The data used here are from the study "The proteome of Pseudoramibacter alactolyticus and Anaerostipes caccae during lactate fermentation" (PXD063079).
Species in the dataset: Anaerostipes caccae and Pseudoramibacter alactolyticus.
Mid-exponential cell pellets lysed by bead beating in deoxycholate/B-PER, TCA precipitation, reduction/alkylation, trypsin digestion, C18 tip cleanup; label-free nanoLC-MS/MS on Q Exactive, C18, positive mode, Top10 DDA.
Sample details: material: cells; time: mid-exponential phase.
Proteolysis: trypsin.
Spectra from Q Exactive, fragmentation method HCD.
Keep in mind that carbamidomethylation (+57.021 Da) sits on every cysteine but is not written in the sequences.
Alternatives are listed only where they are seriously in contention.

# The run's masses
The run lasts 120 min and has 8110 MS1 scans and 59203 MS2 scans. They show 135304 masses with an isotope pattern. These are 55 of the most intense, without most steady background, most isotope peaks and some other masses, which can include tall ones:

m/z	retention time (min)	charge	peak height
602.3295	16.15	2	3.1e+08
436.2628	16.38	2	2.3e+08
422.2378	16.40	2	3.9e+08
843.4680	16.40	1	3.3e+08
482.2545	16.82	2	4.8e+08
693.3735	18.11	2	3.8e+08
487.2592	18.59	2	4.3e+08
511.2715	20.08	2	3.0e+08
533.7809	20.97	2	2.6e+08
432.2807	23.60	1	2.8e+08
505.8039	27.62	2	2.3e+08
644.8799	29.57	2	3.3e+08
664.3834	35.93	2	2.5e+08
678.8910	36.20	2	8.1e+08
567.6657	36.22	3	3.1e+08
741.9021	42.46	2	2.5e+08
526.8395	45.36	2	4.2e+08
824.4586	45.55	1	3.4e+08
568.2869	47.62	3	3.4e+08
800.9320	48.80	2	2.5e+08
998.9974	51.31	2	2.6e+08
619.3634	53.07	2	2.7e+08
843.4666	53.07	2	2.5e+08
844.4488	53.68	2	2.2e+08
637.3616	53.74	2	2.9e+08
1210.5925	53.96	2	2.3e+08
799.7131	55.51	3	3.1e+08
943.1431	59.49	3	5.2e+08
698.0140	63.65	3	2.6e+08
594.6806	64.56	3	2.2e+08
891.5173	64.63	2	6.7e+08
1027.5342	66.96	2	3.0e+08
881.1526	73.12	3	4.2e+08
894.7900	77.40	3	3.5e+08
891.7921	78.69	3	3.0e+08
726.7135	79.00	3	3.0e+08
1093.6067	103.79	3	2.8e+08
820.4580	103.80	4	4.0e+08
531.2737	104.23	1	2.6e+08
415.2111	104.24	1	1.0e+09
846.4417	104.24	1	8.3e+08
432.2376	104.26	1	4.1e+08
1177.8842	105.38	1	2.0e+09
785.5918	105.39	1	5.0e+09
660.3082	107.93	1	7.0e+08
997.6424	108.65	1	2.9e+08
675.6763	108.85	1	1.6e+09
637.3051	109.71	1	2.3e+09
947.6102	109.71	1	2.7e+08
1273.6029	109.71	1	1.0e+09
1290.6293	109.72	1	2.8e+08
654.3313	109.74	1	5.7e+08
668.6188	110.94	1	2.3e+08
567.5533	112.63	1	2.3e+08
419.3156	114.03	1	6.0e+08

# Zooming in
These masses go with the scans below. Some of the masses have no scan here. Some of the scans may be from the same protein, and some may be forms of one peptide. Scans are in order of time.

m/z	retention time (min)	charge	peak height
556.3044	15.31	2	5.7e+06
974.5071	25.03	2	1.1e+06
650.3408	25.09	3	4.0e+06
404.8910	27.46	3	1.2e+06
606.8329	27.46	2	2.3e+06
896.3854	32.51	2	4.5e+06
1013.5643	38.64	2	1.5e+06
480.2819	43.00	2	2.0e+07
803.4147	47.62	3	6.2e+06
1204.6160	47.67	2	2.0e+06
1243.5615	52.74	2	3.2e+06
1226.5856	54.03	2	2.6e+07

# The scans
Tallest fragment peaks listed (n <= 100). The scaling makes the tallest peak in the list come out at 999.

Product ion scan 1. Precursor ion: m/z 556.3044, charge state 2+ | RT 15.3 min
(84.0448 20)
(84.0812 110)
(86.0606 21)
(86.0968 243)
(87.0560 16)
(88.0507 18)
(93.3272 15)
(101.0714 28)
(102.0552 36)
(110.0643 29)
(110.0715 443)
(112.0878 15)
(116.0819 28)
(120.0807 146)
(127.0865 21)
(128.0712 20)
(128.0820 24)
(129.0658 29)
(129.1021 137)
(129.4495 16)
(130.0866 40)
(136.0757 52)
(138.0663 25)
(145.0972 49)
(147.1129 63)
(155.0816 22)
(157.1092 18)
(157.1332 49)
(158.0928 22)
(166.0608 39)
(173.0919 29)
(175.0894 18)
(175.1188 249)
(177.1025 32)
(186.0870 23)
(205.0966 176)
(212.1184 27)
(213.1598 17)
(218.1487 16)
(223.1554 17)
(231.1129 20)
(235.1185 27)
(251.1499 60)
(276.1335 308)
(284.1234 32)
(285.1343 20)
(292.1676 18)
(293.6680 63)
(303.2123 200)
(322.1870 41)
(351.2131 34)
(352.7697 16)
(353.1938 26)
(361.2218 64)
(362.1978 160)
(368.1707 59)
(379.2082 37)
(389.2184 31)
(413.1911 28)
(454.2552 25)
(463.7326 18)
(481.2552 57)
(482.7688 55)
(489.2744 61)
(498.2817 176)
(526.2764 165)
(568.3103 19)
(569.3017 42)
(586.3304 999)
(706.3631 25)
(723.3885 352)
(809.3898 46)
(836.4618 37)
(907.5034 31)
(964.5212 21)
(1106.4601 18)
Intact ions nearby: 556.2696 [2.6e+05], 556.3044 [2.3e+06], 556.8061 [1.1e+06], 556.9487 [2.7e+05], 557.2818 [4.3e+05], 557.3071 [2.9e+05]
Suggested sequence: FGAIHPGEKR
Est. probability: 99%
Protein: 4Fe-4S binding domain protein (HMP0721_1831, E6MIJ6)
Assignments: Imm-E-H2O at 84.0448; Imm-K-NH3 at 84.0812; Imm-L/I at 86.0968; int(GA-CO) at 101.0714; Imm-E at 102.0552; Imm-H at 110.0715; Imm-R-NH3 at 112.0878; Imm-F at 120.0807; int(PG-CO) at 127.0865; int(GA) at 129.0658; int(PG) at 155.0816; y1-H2O at 157.1092; y1-NH3 at 158.0928; y1 at 175.1188; a2 at 177.1025; b2 at 205.0966; int(IH-CO) at 223.1554; int(HP) at 235.1185; int(IH) at 251.1499; b3 at 276.1335; int(PGE) at 284.1234; y5^2+ at 293.6680; y2 at 303.2123; int(AIH) at 322.1870; y6-H2O^2+ at 353.1938; a4 at 361.2218; y6^2+ at 362.1978; int(GAIH) at 379.2082; b4 at 389.2184; y8^2+ at 454.2552; y9^2+ at 482.7688; y4 at 489.2744; a5 at 498.2817; b5 at 526.2764; y5-H2O at 568.3103; y5-NH3 at 569.3017; y5 at 586.3304; y6-NH3 at 706.3631; y6 at 723.3885; b8 at 809.3898; y7 at 836.4618; y8 at 907.5034; y9 at 964.5212

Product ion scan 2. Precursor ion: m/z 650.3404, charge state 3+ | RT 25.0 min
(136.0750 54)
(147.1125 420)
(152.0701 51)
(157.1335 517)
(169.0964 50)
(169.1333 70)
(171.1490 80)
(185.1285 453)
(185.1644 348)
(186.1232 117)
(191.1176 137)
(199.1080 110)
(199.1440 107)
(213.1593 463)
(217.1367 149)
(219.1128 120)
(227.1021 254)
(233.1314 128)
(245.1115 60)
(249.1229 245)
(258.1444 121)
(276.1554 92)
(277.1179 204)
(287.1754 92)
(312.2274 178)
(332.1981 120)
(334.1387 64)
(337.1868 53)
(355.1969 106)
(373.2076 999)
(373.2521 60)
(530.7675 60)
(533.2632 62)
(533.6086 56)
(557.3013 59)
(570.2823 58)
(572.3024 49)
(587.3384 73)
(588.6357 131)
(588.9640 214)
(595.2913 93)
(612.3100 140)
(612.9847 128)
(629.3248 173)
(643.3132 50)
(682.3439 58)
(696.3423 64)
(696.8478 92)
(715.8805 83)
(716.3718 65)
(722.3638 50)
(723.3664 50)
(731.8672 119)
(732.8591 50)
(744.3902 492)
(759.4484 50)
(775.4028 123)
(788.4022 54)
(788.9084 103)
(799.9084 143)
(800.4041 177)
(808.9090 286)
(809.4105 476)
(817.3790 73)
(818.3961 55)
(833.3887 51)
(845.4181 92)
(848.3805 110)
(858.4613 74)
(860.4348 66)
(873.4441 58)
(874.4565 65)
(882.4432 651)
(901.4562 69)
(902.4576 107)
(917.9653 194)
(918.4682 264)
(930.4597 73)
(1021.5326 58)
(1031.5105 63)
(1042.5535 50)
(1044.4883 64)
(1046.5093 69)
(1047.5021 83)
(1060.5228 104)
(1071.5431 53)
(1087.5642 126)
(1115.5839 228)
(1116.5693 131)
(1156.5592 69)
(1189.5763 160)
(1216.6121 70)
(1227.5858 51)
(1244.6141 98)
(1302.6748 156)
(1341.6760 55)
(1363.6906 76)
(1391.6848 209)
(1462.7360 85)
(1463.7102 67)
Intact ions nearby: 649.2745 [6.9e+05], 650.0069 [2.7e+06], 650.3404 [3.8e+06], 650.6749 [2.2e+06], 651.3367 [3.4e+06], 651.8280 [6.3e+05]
Suggested sequence: LAFEGKLESDRDTLPEK with an M+1 precursor
Est. probability: 99%
Protein: 4Fe-4S binding domain protein (HMP0721_1831, E6MIJ6)
Assignments: y1 at 147.1125; a2 at 157.1335; b2 at 185.1285; int(GK) at 186.1232; int(AF-CO) at 191.1176; int(PE-CO) at 199.1080; int(AF) at 219.1128; int(PE) at 227.1021; int(FE-CO) at 249.1229; y2-H2O at 258.1444; y2 at 276.1554; int(FE) at 277.1179; b3 at 332.1981; int(FEG) at 334.1387; y3-H2O at 355.1969; y3 at 373.2076; y9^2+ at 530.7675; y5 at 587.3384; y15^3+ at 588.6357; y10^2+ at 595.2913; y16^3+ at 612.3100; b6-NH3 at 629.3248; y11-NH3^2+ at 643.3132; y12^2+ at 715.8805; b13^2+ at 731.8672; y13^2+ at 744.3902; b7 at 759.4484; b14^2+ at 788.4022; b14^2+ isotope at 788.9084; y14-H2O^2+ at 799.9084; y14-NH3^2+ at 800.4041; y14^2+ at 808.9090; y14^2+ isotope at 809.4105; y7 at 858.4613; y15-H2O^2+ at 873.4441; y15^2+ at 882.4432; b16^2+ at 901.4562; y16^2+ at 917.9653; y16^2+ isotope at 918.4682; y9 at 1060.5228; y10 at 1189.5763; y11 at 1302.6748; b13 at 1462.7360

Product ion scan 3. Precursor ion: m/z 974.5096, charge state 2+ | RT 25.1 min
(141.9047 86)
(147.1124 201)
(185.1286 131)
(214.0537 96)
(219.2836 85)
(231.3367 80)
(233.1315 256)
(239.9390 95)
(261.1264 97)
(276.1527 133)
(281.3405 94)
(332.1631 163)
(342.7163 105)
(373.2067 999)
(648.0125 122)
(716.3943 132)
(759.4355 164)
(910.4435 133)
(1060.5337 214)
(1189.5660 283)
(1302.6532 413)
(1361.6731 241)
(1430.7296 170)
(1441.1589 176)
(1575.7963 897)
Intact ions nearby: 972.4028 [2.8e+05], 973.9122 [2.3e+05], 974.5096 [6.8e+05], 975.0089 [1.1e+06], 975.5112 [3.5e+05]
Suggested sequence: LAFEGKLESDRDTLPEK
Est. probability: 99%
Protein: 4Fe-4S binding domain protein (HMP0721_1831, E6MIJ6)
Assignments: y1 at 147.1124; b2 at 185.1286; y2 at 276.1527; y3 at 373.2067; b7 at 759.4355; y9 at 1060.5337; y10 at 1189.5660; y11 at 1302.6532; b12 at 1361.6731; y12 at 1430.7296; b14 at 1575.7963

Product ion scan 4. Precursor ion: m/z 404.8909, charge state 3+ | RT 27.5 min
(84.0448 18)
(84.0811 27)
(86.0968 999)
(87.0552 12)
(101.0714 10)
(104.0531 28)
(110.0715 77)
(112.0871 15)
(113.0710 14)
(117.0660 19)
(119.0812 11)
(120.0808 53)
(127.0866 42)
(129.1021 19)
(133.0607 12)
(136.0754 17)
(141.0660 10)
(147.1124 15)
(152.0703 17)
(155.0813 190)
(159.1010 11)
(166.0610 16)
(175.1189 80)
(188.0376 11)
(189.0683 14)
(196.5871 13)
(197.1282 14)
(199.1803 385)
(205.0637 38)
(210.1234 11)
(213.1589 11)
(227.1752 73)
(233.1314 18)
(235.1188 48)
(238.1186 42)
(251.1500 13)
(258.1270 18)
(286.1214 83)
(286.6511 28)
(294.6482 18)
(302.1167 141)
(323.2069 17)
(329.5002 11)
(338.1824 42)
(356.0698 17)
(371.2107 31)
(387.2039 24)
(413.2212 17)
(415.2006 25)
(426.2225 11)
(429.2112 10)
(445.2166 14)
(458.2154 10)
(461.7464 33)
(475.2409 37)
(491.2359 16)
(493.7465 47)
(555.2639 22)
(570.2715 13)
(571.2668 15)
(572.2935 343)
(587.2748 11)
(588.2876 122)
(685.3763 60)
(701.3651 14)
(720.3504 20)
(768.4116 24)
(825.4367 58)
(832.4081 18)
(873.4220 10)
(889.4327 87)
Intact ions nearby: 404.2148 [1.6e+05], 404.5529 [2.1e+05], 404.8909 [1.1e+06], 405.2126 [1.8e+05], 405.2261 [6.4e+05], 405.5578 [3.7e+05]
Suggested sequence: IIPGM(ox)IPHYR
Est. probability: 99%
Protein: 4Fe-4S binding domain protein (HMP0721_1831, E6MIJ6)
Assignments: Imm-L/I at 86.0968; Imm-M at 104.0531; Imm-H at 110.0715; Imm-R-NH3 at 112.0871; int(PG-CO) at 127.0866; Imm-Y at 136.0754; int(PG) at 155.0813; y1 at 175.1189; a2 at 199.1803; int(GM(ox)) at 205.0637; b2 at 227.1752; int(PH) at 235.1188; y4^2+ at 286.6511; int(PGM(ox)) at 302.1167; y8^3+ at 329.5002; y2 at 338.1824; y7-CH4SO^2+ at 413.2212; int(IPGM(ox)) at 415.2006; y7^2+ at 445.2166; y3-NH3 at 458.2154; y8-CH4SO^2+ at 461.7464; y3 at 475.2409; y8^2+ at 493.7465; y4-NH3 at 555.2639; y4 at 572.2935; y5 at 685.3763; y6-CH4SO at 768.4116; y7-CH4SO at 825.4367; y6 at 832.4081; y7 at 889.4327

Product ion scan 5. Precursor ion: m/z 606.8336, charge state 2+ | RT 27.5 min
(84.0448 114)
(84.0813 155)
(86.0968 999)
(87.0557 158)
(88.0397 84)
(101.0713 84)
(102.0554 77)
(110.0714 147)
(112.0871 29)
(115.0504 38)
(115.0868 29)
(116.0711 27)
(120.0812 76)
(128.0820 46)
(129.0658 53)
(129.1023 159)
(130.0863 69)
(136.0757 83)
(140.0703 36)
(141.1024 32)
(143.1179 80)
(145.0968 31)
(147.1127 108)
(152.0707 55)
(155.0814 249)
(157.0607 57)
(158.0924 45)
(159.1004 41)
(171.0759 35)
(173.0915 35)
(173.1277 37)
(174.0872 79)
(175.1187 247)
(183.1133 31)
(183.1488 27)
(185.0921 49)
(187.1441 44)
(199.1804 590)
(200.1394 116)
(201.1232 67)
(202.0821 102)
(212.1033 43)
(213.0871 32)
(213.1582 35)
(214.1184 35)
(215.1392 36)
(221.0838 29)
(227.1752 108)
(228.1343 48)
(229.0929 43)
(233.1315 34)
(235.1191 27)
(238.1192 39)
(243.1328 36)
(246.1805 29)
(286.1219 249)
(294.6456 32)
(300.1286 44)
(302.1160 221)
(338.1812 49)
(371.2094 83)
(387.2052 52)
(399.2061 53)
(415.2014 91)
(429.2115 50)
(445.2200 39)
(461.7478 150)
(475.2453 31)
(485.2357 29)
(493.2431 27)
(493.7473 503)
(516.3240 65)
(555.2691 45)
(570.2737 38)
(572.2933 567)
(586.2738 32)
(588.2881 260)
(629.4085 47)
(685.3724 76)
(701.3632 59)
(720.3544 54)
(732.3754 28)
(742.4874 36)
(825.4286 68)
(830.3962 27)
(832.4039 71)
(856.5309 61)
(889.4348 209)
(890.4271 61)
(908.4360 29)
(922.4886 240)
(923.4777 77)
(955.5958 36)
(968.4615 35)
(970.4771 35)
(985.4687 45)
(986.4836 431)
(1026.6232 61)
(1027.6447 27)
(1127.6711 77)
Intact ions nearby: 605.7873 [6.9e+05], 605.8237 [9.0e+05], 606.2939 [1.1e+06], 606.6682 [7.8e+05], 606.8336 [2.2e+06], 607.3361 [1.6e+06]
The same neutral mass as scan 4, in a different charge state and at about the same time. The peaks in common include scan 4's y2, y3, y4, y5, y6, y7, y7^2+ and y8^2+.
Suggested sequence: IIPGM(ox)IPHYR
Est. probability: 99%
Protein: 4Fe-4S binding domain protein (HMP0721_1831, E6MIJ6)
Assignments: Imm-L/I at 86.0968; Imm-H at 110.0714; Imm-R-NH3 at 112.0871; Imm-Y at 136.0757; int(PG) at 155.0814; y1-NH3 at 158.0924; y1 at 175.1187; a2 at 199.1804; b2 at 227.1752; int(PH) at 235.1191; int(PGM(ox)) at 302.1160; y2 at 338.1812; int(IPGM(ox)) at 415.2014; y7^2+ at 445.2200; y8-CH4SO^2+ at 461.7478; y3 at 475.2453; y8-NH3^2+ at 485.2357; y8^2+ at 493.7473; y4-NH3 at 555.2691; y4 at 572.2933; y5 at 685.3724; y6 at 832.4039; y7 at 889.4348; y8-CH4SO at 922.4886; y8 at 986.4836

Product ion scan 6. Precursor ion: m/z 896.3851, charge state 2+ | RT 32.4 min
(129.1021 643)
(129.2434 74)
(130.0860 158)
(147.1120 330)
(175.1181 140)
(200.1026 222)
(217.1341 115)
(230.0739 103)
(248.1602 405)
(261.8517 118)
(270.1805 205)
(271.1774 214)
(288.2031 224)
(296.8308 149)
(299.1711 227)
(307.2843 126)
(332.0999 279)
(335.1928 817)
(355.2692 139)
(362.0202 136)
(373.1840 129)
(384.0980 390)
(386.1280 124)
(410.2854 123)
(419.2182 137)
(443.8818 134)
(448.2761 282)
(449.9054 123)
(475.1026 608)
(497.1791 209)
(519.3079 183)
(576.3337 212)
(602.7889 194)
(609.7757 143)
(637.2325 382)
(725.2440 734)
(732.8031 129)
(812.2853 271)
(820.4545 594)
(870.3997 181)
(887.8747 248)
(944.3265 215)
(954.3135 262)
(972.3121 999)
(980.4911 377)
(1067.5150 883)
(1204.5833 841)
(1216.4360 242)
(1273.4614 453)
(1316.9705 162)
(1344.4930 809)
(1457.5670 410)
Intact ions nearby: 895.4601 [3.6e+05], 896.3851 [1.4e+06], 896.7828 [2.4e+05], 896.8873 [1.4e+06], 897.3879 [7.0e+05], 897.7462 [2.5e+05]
Suggested sequence: CGN(-nh3)CIHSCPFGAISTK
Est. probability: 70%
Protein: 4Fe-4S binding domain protein (HMP0721_1831, E6MIJ6), if the peptide is right
Assignments: y1-H2O at 129.1021; y1-NH3 at 130.0860; y1 at 147.1120; y2 at 248.1602; y3 at 335.1928; int(PFGA) at 373.1840; y4 at 448.2761; b4 at 475.1026; y5 at 519.3079; y6 at 576.3337; y11^2+ at 602.7889; b11^2+ at 637.2325; b6 at 725.2440; b7 at 812.2853; y8 at 820.4545; precursor-NH3^2+ at 887.8747; b8-H2O at 954.3135; b8 at 972.3121; y9 at 980.4911; y10 at 1067.5150; y11 at 1204.5833; b10 at 1216.4360; b11 at 1273.4614; b12 at 1344.4930; b13 at 1457.5670

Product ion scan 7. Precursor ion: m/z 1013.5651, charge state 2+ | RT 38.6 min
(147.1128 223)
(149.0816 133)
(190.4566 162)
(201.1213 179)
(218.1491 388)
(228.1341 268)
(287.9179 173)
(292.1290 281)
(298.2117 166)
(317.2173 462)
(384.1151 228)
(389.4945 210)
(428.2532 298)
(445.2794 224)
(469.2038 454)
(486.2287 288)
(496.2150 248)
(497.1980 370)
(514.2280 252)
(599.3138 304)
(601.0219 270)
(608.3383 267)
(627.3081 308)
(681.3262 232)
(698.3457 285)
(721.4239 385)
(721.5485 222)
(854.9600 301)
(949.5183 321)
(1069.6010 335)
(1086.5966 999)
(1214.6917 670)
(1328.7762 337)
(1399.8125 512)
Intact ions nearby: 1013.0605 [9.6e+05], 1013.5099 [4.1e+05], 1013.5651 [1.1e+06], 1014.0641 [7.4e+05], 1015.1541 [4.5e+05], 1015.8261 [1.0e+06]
Suggested sequence: GNDGGIIALKHEVLYQVAK with an M+1 precursor
Est. probability: 99%
Protein: 4Fe-4S binding domain protein (HMP0721_1831, E6MIJ6)
Assignments: y1 at 147.1128; y2-NH3 at 201.1213; y2 at 218.1491; int(QV) at 228.1341; int(YQ) at 292.1290; int(IIA) at 298.2117; y3 at 317.2173; b5-NH3 at 384.1151; y4-NH3 at 428.2532; y4 at 445.2794; a6 at 486.2287; b6-H2O at 496.2150; b6-NH3 at 497.1980; b6 at 514.2280; a7 at 599.3138; y5 at 608.3383; b7 at 627.3081; b8-NH3 at 681.3262; b8 at 698.3457; y6 at 721.4239; b16^2+ at 854.9600; y8 at 949.5183; y9 at 1086.5966; y10 at 1214.6917

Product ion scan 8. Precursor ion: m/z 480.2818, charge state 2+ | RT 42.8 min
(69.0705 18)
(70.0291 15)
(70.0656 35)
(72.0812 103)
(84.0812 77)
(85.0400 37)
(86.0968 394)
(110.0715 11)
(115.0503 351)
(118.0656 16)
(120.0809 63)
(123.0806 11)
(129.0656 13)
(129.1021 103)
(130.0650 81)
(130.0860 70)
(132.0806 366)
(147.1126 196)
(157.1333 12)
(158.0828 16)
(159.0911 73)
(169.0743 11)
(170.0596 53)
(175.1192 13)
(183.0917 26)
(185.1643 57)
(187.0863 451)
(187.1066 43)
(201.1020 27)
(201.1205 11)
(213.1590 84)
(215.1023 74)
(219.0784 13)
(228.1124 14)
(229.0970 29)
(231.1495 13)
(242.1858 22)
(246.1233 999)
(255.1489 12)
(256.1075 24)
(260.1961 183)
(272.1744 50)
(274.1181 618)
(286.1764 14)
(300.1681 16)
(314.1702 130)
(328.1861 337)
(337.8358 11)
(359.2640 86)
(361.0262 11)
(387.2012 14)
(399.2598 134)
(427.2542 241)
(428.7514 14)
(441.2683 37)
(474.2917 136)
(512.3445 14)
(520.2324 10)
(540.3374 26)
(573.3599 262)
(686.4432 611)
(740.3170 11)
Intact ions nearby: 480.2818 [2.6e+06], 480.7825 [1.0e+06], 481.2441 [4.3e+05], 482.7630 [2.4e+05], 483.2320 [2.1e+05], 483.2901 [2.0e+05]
Suggested sequence: SWIVDVIK
Est. probability: 99%
Protein: 4Fe-4S binding domain protein (HMP0721_1831, E6MIJ6)
Assignments: Imm-V at 72.0812; Imm-K-NH3 at 84.0812; Imm-L/I at 86.0968; y1-H2O at 129.1021; y1-NH3 at 130.0860; y1 at 147.1126; Imm-W at 159.0911; int(IV-CO) at 185.1643; int(VD-CO) at 187.1066; int(IV) at 213.1590; int(VD) at 215.1023; y2-H2O at 242.1858; a2 at 246.1233; b2-H2O at 256.1075; y2 at 260.1961; int(WI-CO) at 272.1744; b2 at 274.1181; int(WI) at 300.1681; int(VDV) at 314.1702; int(IVD) at 328.1861; y3 at 359.2640; b3 at 387.2012; int(IVDV) at 427.2542; y4 at 474.2917; y5 at 573.3599; y6 at 686.4432

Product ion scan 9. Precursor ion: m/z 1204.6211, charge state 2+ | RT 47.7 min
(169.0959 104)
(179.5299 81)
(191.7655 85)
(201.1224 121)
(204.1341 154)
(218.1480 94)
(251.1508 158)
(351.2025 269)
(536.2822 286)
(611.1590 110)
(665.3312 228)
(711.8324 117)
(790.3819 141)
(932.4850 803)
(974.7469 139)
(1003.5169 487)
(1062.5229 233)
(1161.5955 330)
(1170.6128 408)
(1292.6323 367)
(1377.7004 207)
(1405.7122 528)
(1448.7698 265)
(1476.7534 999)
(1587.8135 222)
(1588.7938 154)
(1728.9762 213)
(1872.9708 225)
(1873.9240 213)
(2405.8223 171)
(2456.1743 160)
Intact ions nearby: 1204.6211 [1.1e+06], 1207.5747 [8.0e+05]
Suggested sequence: AIQSDREVYVMIAPAVEGQFGK
Est. probability: 90%
Protein: 4Fe-4S binding domain protein (HMP0721_1831, E6MIJ6)
Assignments: int(AP) at 169.0959; y2 at 204.1341; y3 at 351.2025; y5 at 536.2822; y6 at 665.3312; y9 at 932.4850; y10 at 1003.5169; b9 at 1062.5229; b10 at 1161.5955; b11 at 1292.6323; b12 at 1405.7122; b13 at 1476.7534; b17 at 1872.9708

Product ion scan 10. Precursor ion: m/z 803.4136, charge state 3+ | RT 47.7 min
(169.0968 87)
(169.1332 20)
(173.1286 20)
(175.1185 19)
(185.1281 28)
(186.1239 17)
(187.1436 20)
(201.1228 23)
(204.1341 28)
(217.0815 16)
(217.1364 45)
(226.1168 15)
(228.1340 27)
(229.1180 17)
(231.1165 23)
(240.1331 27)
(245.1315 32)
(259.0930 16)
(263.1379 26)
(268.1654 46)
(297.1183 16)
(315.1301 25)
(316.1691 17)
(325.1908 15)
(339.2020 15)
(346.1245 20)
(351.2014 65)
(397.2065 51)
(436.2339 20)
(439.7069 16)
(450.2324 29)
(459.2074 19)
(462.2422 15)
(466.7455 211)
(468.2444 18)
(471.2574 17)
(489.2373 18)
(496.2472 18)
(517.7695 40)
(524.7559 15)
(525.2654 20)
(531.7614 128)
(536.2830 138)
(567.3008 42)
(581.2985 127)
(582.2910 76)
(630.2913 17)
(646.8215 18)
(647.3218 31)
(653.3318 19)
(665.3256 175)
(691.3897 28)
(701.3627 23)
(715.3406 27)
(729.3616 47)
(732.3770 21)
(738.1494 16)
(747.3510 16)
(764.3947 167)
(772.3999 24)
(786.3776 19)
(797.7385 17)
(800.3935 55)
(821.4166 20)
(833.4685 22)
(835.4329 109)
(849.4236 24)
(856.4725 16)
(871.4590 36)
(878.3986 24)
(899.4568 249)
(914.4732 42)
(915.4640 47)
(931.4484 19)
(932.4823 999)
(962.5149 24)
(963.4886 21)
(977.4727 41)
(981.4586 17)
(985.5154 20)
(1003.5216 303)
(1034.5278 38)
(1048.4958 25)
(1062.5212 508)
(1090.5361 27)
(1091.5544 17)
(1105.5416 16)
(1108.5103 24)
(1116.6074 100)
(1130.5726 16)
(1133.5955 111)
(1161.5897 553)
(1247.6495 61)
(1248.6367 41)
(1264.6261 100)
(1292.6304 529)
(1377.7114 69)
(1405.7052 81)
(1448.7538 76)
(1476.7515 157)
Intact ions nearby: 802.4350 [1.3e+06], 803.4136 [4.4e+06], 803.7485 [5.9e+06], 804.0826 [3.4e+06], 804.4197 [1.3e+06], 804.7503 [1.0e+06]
The same neutral mass as scan 9, in a different charge state and at about the same time. Shared peaks include that scan's b12, b13, y2, y3, y5, y6, y9 and y10.
Suggested sequence: AIQSDREVYVMIAPAVEGQFGK
Est. probability: 99%
Protein: 4Fe-4S binding domain protein (HMP0721_1831, E6MIJ6)
Assignments: int(AP) at 169.0968; b2 at 185.1281; y2-H2O at 186.1239; int(EV-CO) at 201.1228; y2 at 204.1341; int(MI-CO) at 217.1364; int(EV) at 229.1180; int(VM) at 231.1165; y4^2+ at 240.1331; int(MI) at 245.1315; int(VY) at 263.1379; int(PAV) at 268.1654; int(EGQ-H2O) at 297.1183; int(EGQ) at 315.1301; int(MIA) at 316.1691; int(APAV) at 339.2020; y3 at 351.2014; int(PAVE) at 397.2065; b8^2+ at 450.2324; y9^2+ at 466.7455; b9^2+ at 531.7614; y5 at 536.2830; b10^2+ at 581.2985; int(PAVEGQ) at 582.2910; b11^2+ at 646.8215; b6-H2O at 653.3318; y6 at 665.3256; y7 at 764.3947; a7 at 772.3999; precursor-NH3^3+ at 797.7385; b7 at 800.3935; y8 at 835.4329; a8 at 871.4590; b8 at 899.4568; y9-H2O at 914.4732; y9-NH3 at 915.4640; y9 at 932.4823; y10-H2O at 985.5154; y10 at 1003.5216; a9 at 1034.5278; b9 at 1062.5212; y11 at 1116.6074; a10 at 1133.5955; b10 at 1161.5897; y12 at 1247.6495; b11 at 1292.6304; a12 at 1377.7114; b12 at 1405.7052; a13 at 1448.7538; b13 at 1476.7515

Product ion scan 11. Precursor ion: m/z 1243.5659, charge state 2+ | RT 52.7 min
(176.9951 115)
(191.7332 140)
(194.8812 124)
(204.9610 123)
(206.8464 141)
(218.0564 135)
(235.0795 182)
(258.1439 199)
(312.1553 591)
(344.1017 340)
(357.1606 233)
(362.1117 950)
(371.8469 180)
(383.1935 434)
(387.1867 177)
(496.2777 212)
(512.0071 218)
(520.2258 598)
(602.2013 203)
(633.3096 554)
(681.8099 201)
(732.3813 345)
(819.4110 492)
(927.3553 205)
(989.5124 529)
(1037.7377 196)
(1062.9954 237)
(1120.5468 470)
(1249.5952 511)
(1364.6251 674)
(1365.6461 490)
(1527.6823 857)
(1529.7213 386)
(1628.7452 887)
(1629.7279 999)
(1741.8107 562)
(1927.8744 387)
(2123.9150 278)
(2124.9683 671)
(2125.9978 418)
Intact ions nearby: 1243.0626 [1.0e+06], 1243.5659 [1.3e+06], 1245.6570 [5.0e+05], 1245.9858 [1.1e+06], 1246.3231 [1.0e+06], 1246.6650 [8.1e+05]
Suggested sequence: NSCPVDALTYDEMGLSVIDEEK with an M+1 precursor
Est. probability: 99%
Protein: 4Fe-4S binding domain protein (HMP0721_1831, E6MIJ6)
Assignments: y2-H2O at 258.1439; int(PVD) at 312.1553; b3-H2O at 344.1017; int(CPV) at 357.1606; b3 at 362.1117; int(PVDA) at 383.1935; y3-H2O at 387.1867; int(PVDAL) at 496.2777; y4 at 520.2258; y5 at 633.3096; y6 at 732.3813; y7 at 819.4110; y9 at 989.5124; y10 at 1120.5468; y11 at 1249.5952; y12 at 1364.6251; y13 at 1527.6823; y14 at 1628.7452; y15 at 1741.8107; y17 at 1927.8744

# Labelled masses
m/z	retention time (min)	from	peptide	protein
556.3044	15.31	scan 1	FGAIHPGEKR	4Fe-4S binding domain protein (E6MIJ6)
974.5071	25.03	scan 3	LAFEGKLESDRDTLPEK	4Fe-4S binding domain protein (E6MIJ6)
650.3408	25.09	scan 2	LAFEGKLESDRDTLPEK with an M+1 precursor	4Fe-4S binding domain protein (E6MIJ6)
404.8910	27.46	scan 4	IIPGM(ox)IPHYR	4Fe-4S binding domain protein (E6MIJ6)
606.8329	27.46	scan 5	IIPGM(ox)IPHYR	4Fe-4S binding domain protein (E6MIJ6)
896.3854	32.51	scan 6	CGN(-nh3)CIHSCPFGAISTK (uncertain)	4Fe-4S binding domain protein (E6MIJ6), if the peptide is right
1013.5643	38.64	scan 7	GNDGGIIALKHEVLYQVAK with an M+1 precursor	4Fe-4S binding domain protein (E6MIJ6)
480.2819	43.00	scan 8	SWIVDVIK	4Fe-4S binding domain protein (E6MIJ6)
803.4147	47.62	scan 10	AIQSDREVYVMIAPAVEGQFGK	4Fe-4S binding domain protein (E6MIJ6)
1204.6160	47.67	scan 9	AIQSDREVYVMIAPAVEGQFGK	4Fe-4S binding domain protein (E6MIJ6)
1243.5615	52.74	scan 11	NSCPVDALTYDEMGLSVIDEEK with an M+1 precursor	4Fe-4S binding domain protein (E6MIJ6)
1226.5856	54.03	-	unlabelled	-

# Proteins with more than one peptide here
- Scans 1, 2, 3, 4, 5, 7, 8, 9, 10 and 11: 7 peptides of 4Fe-4S binding domain protein (HMP0721_1831, E6MIJ6). These scans cover residues 2-47, 113-122, 154-175 and 195-224 of its 493 residues. Scan 6 may belong here too.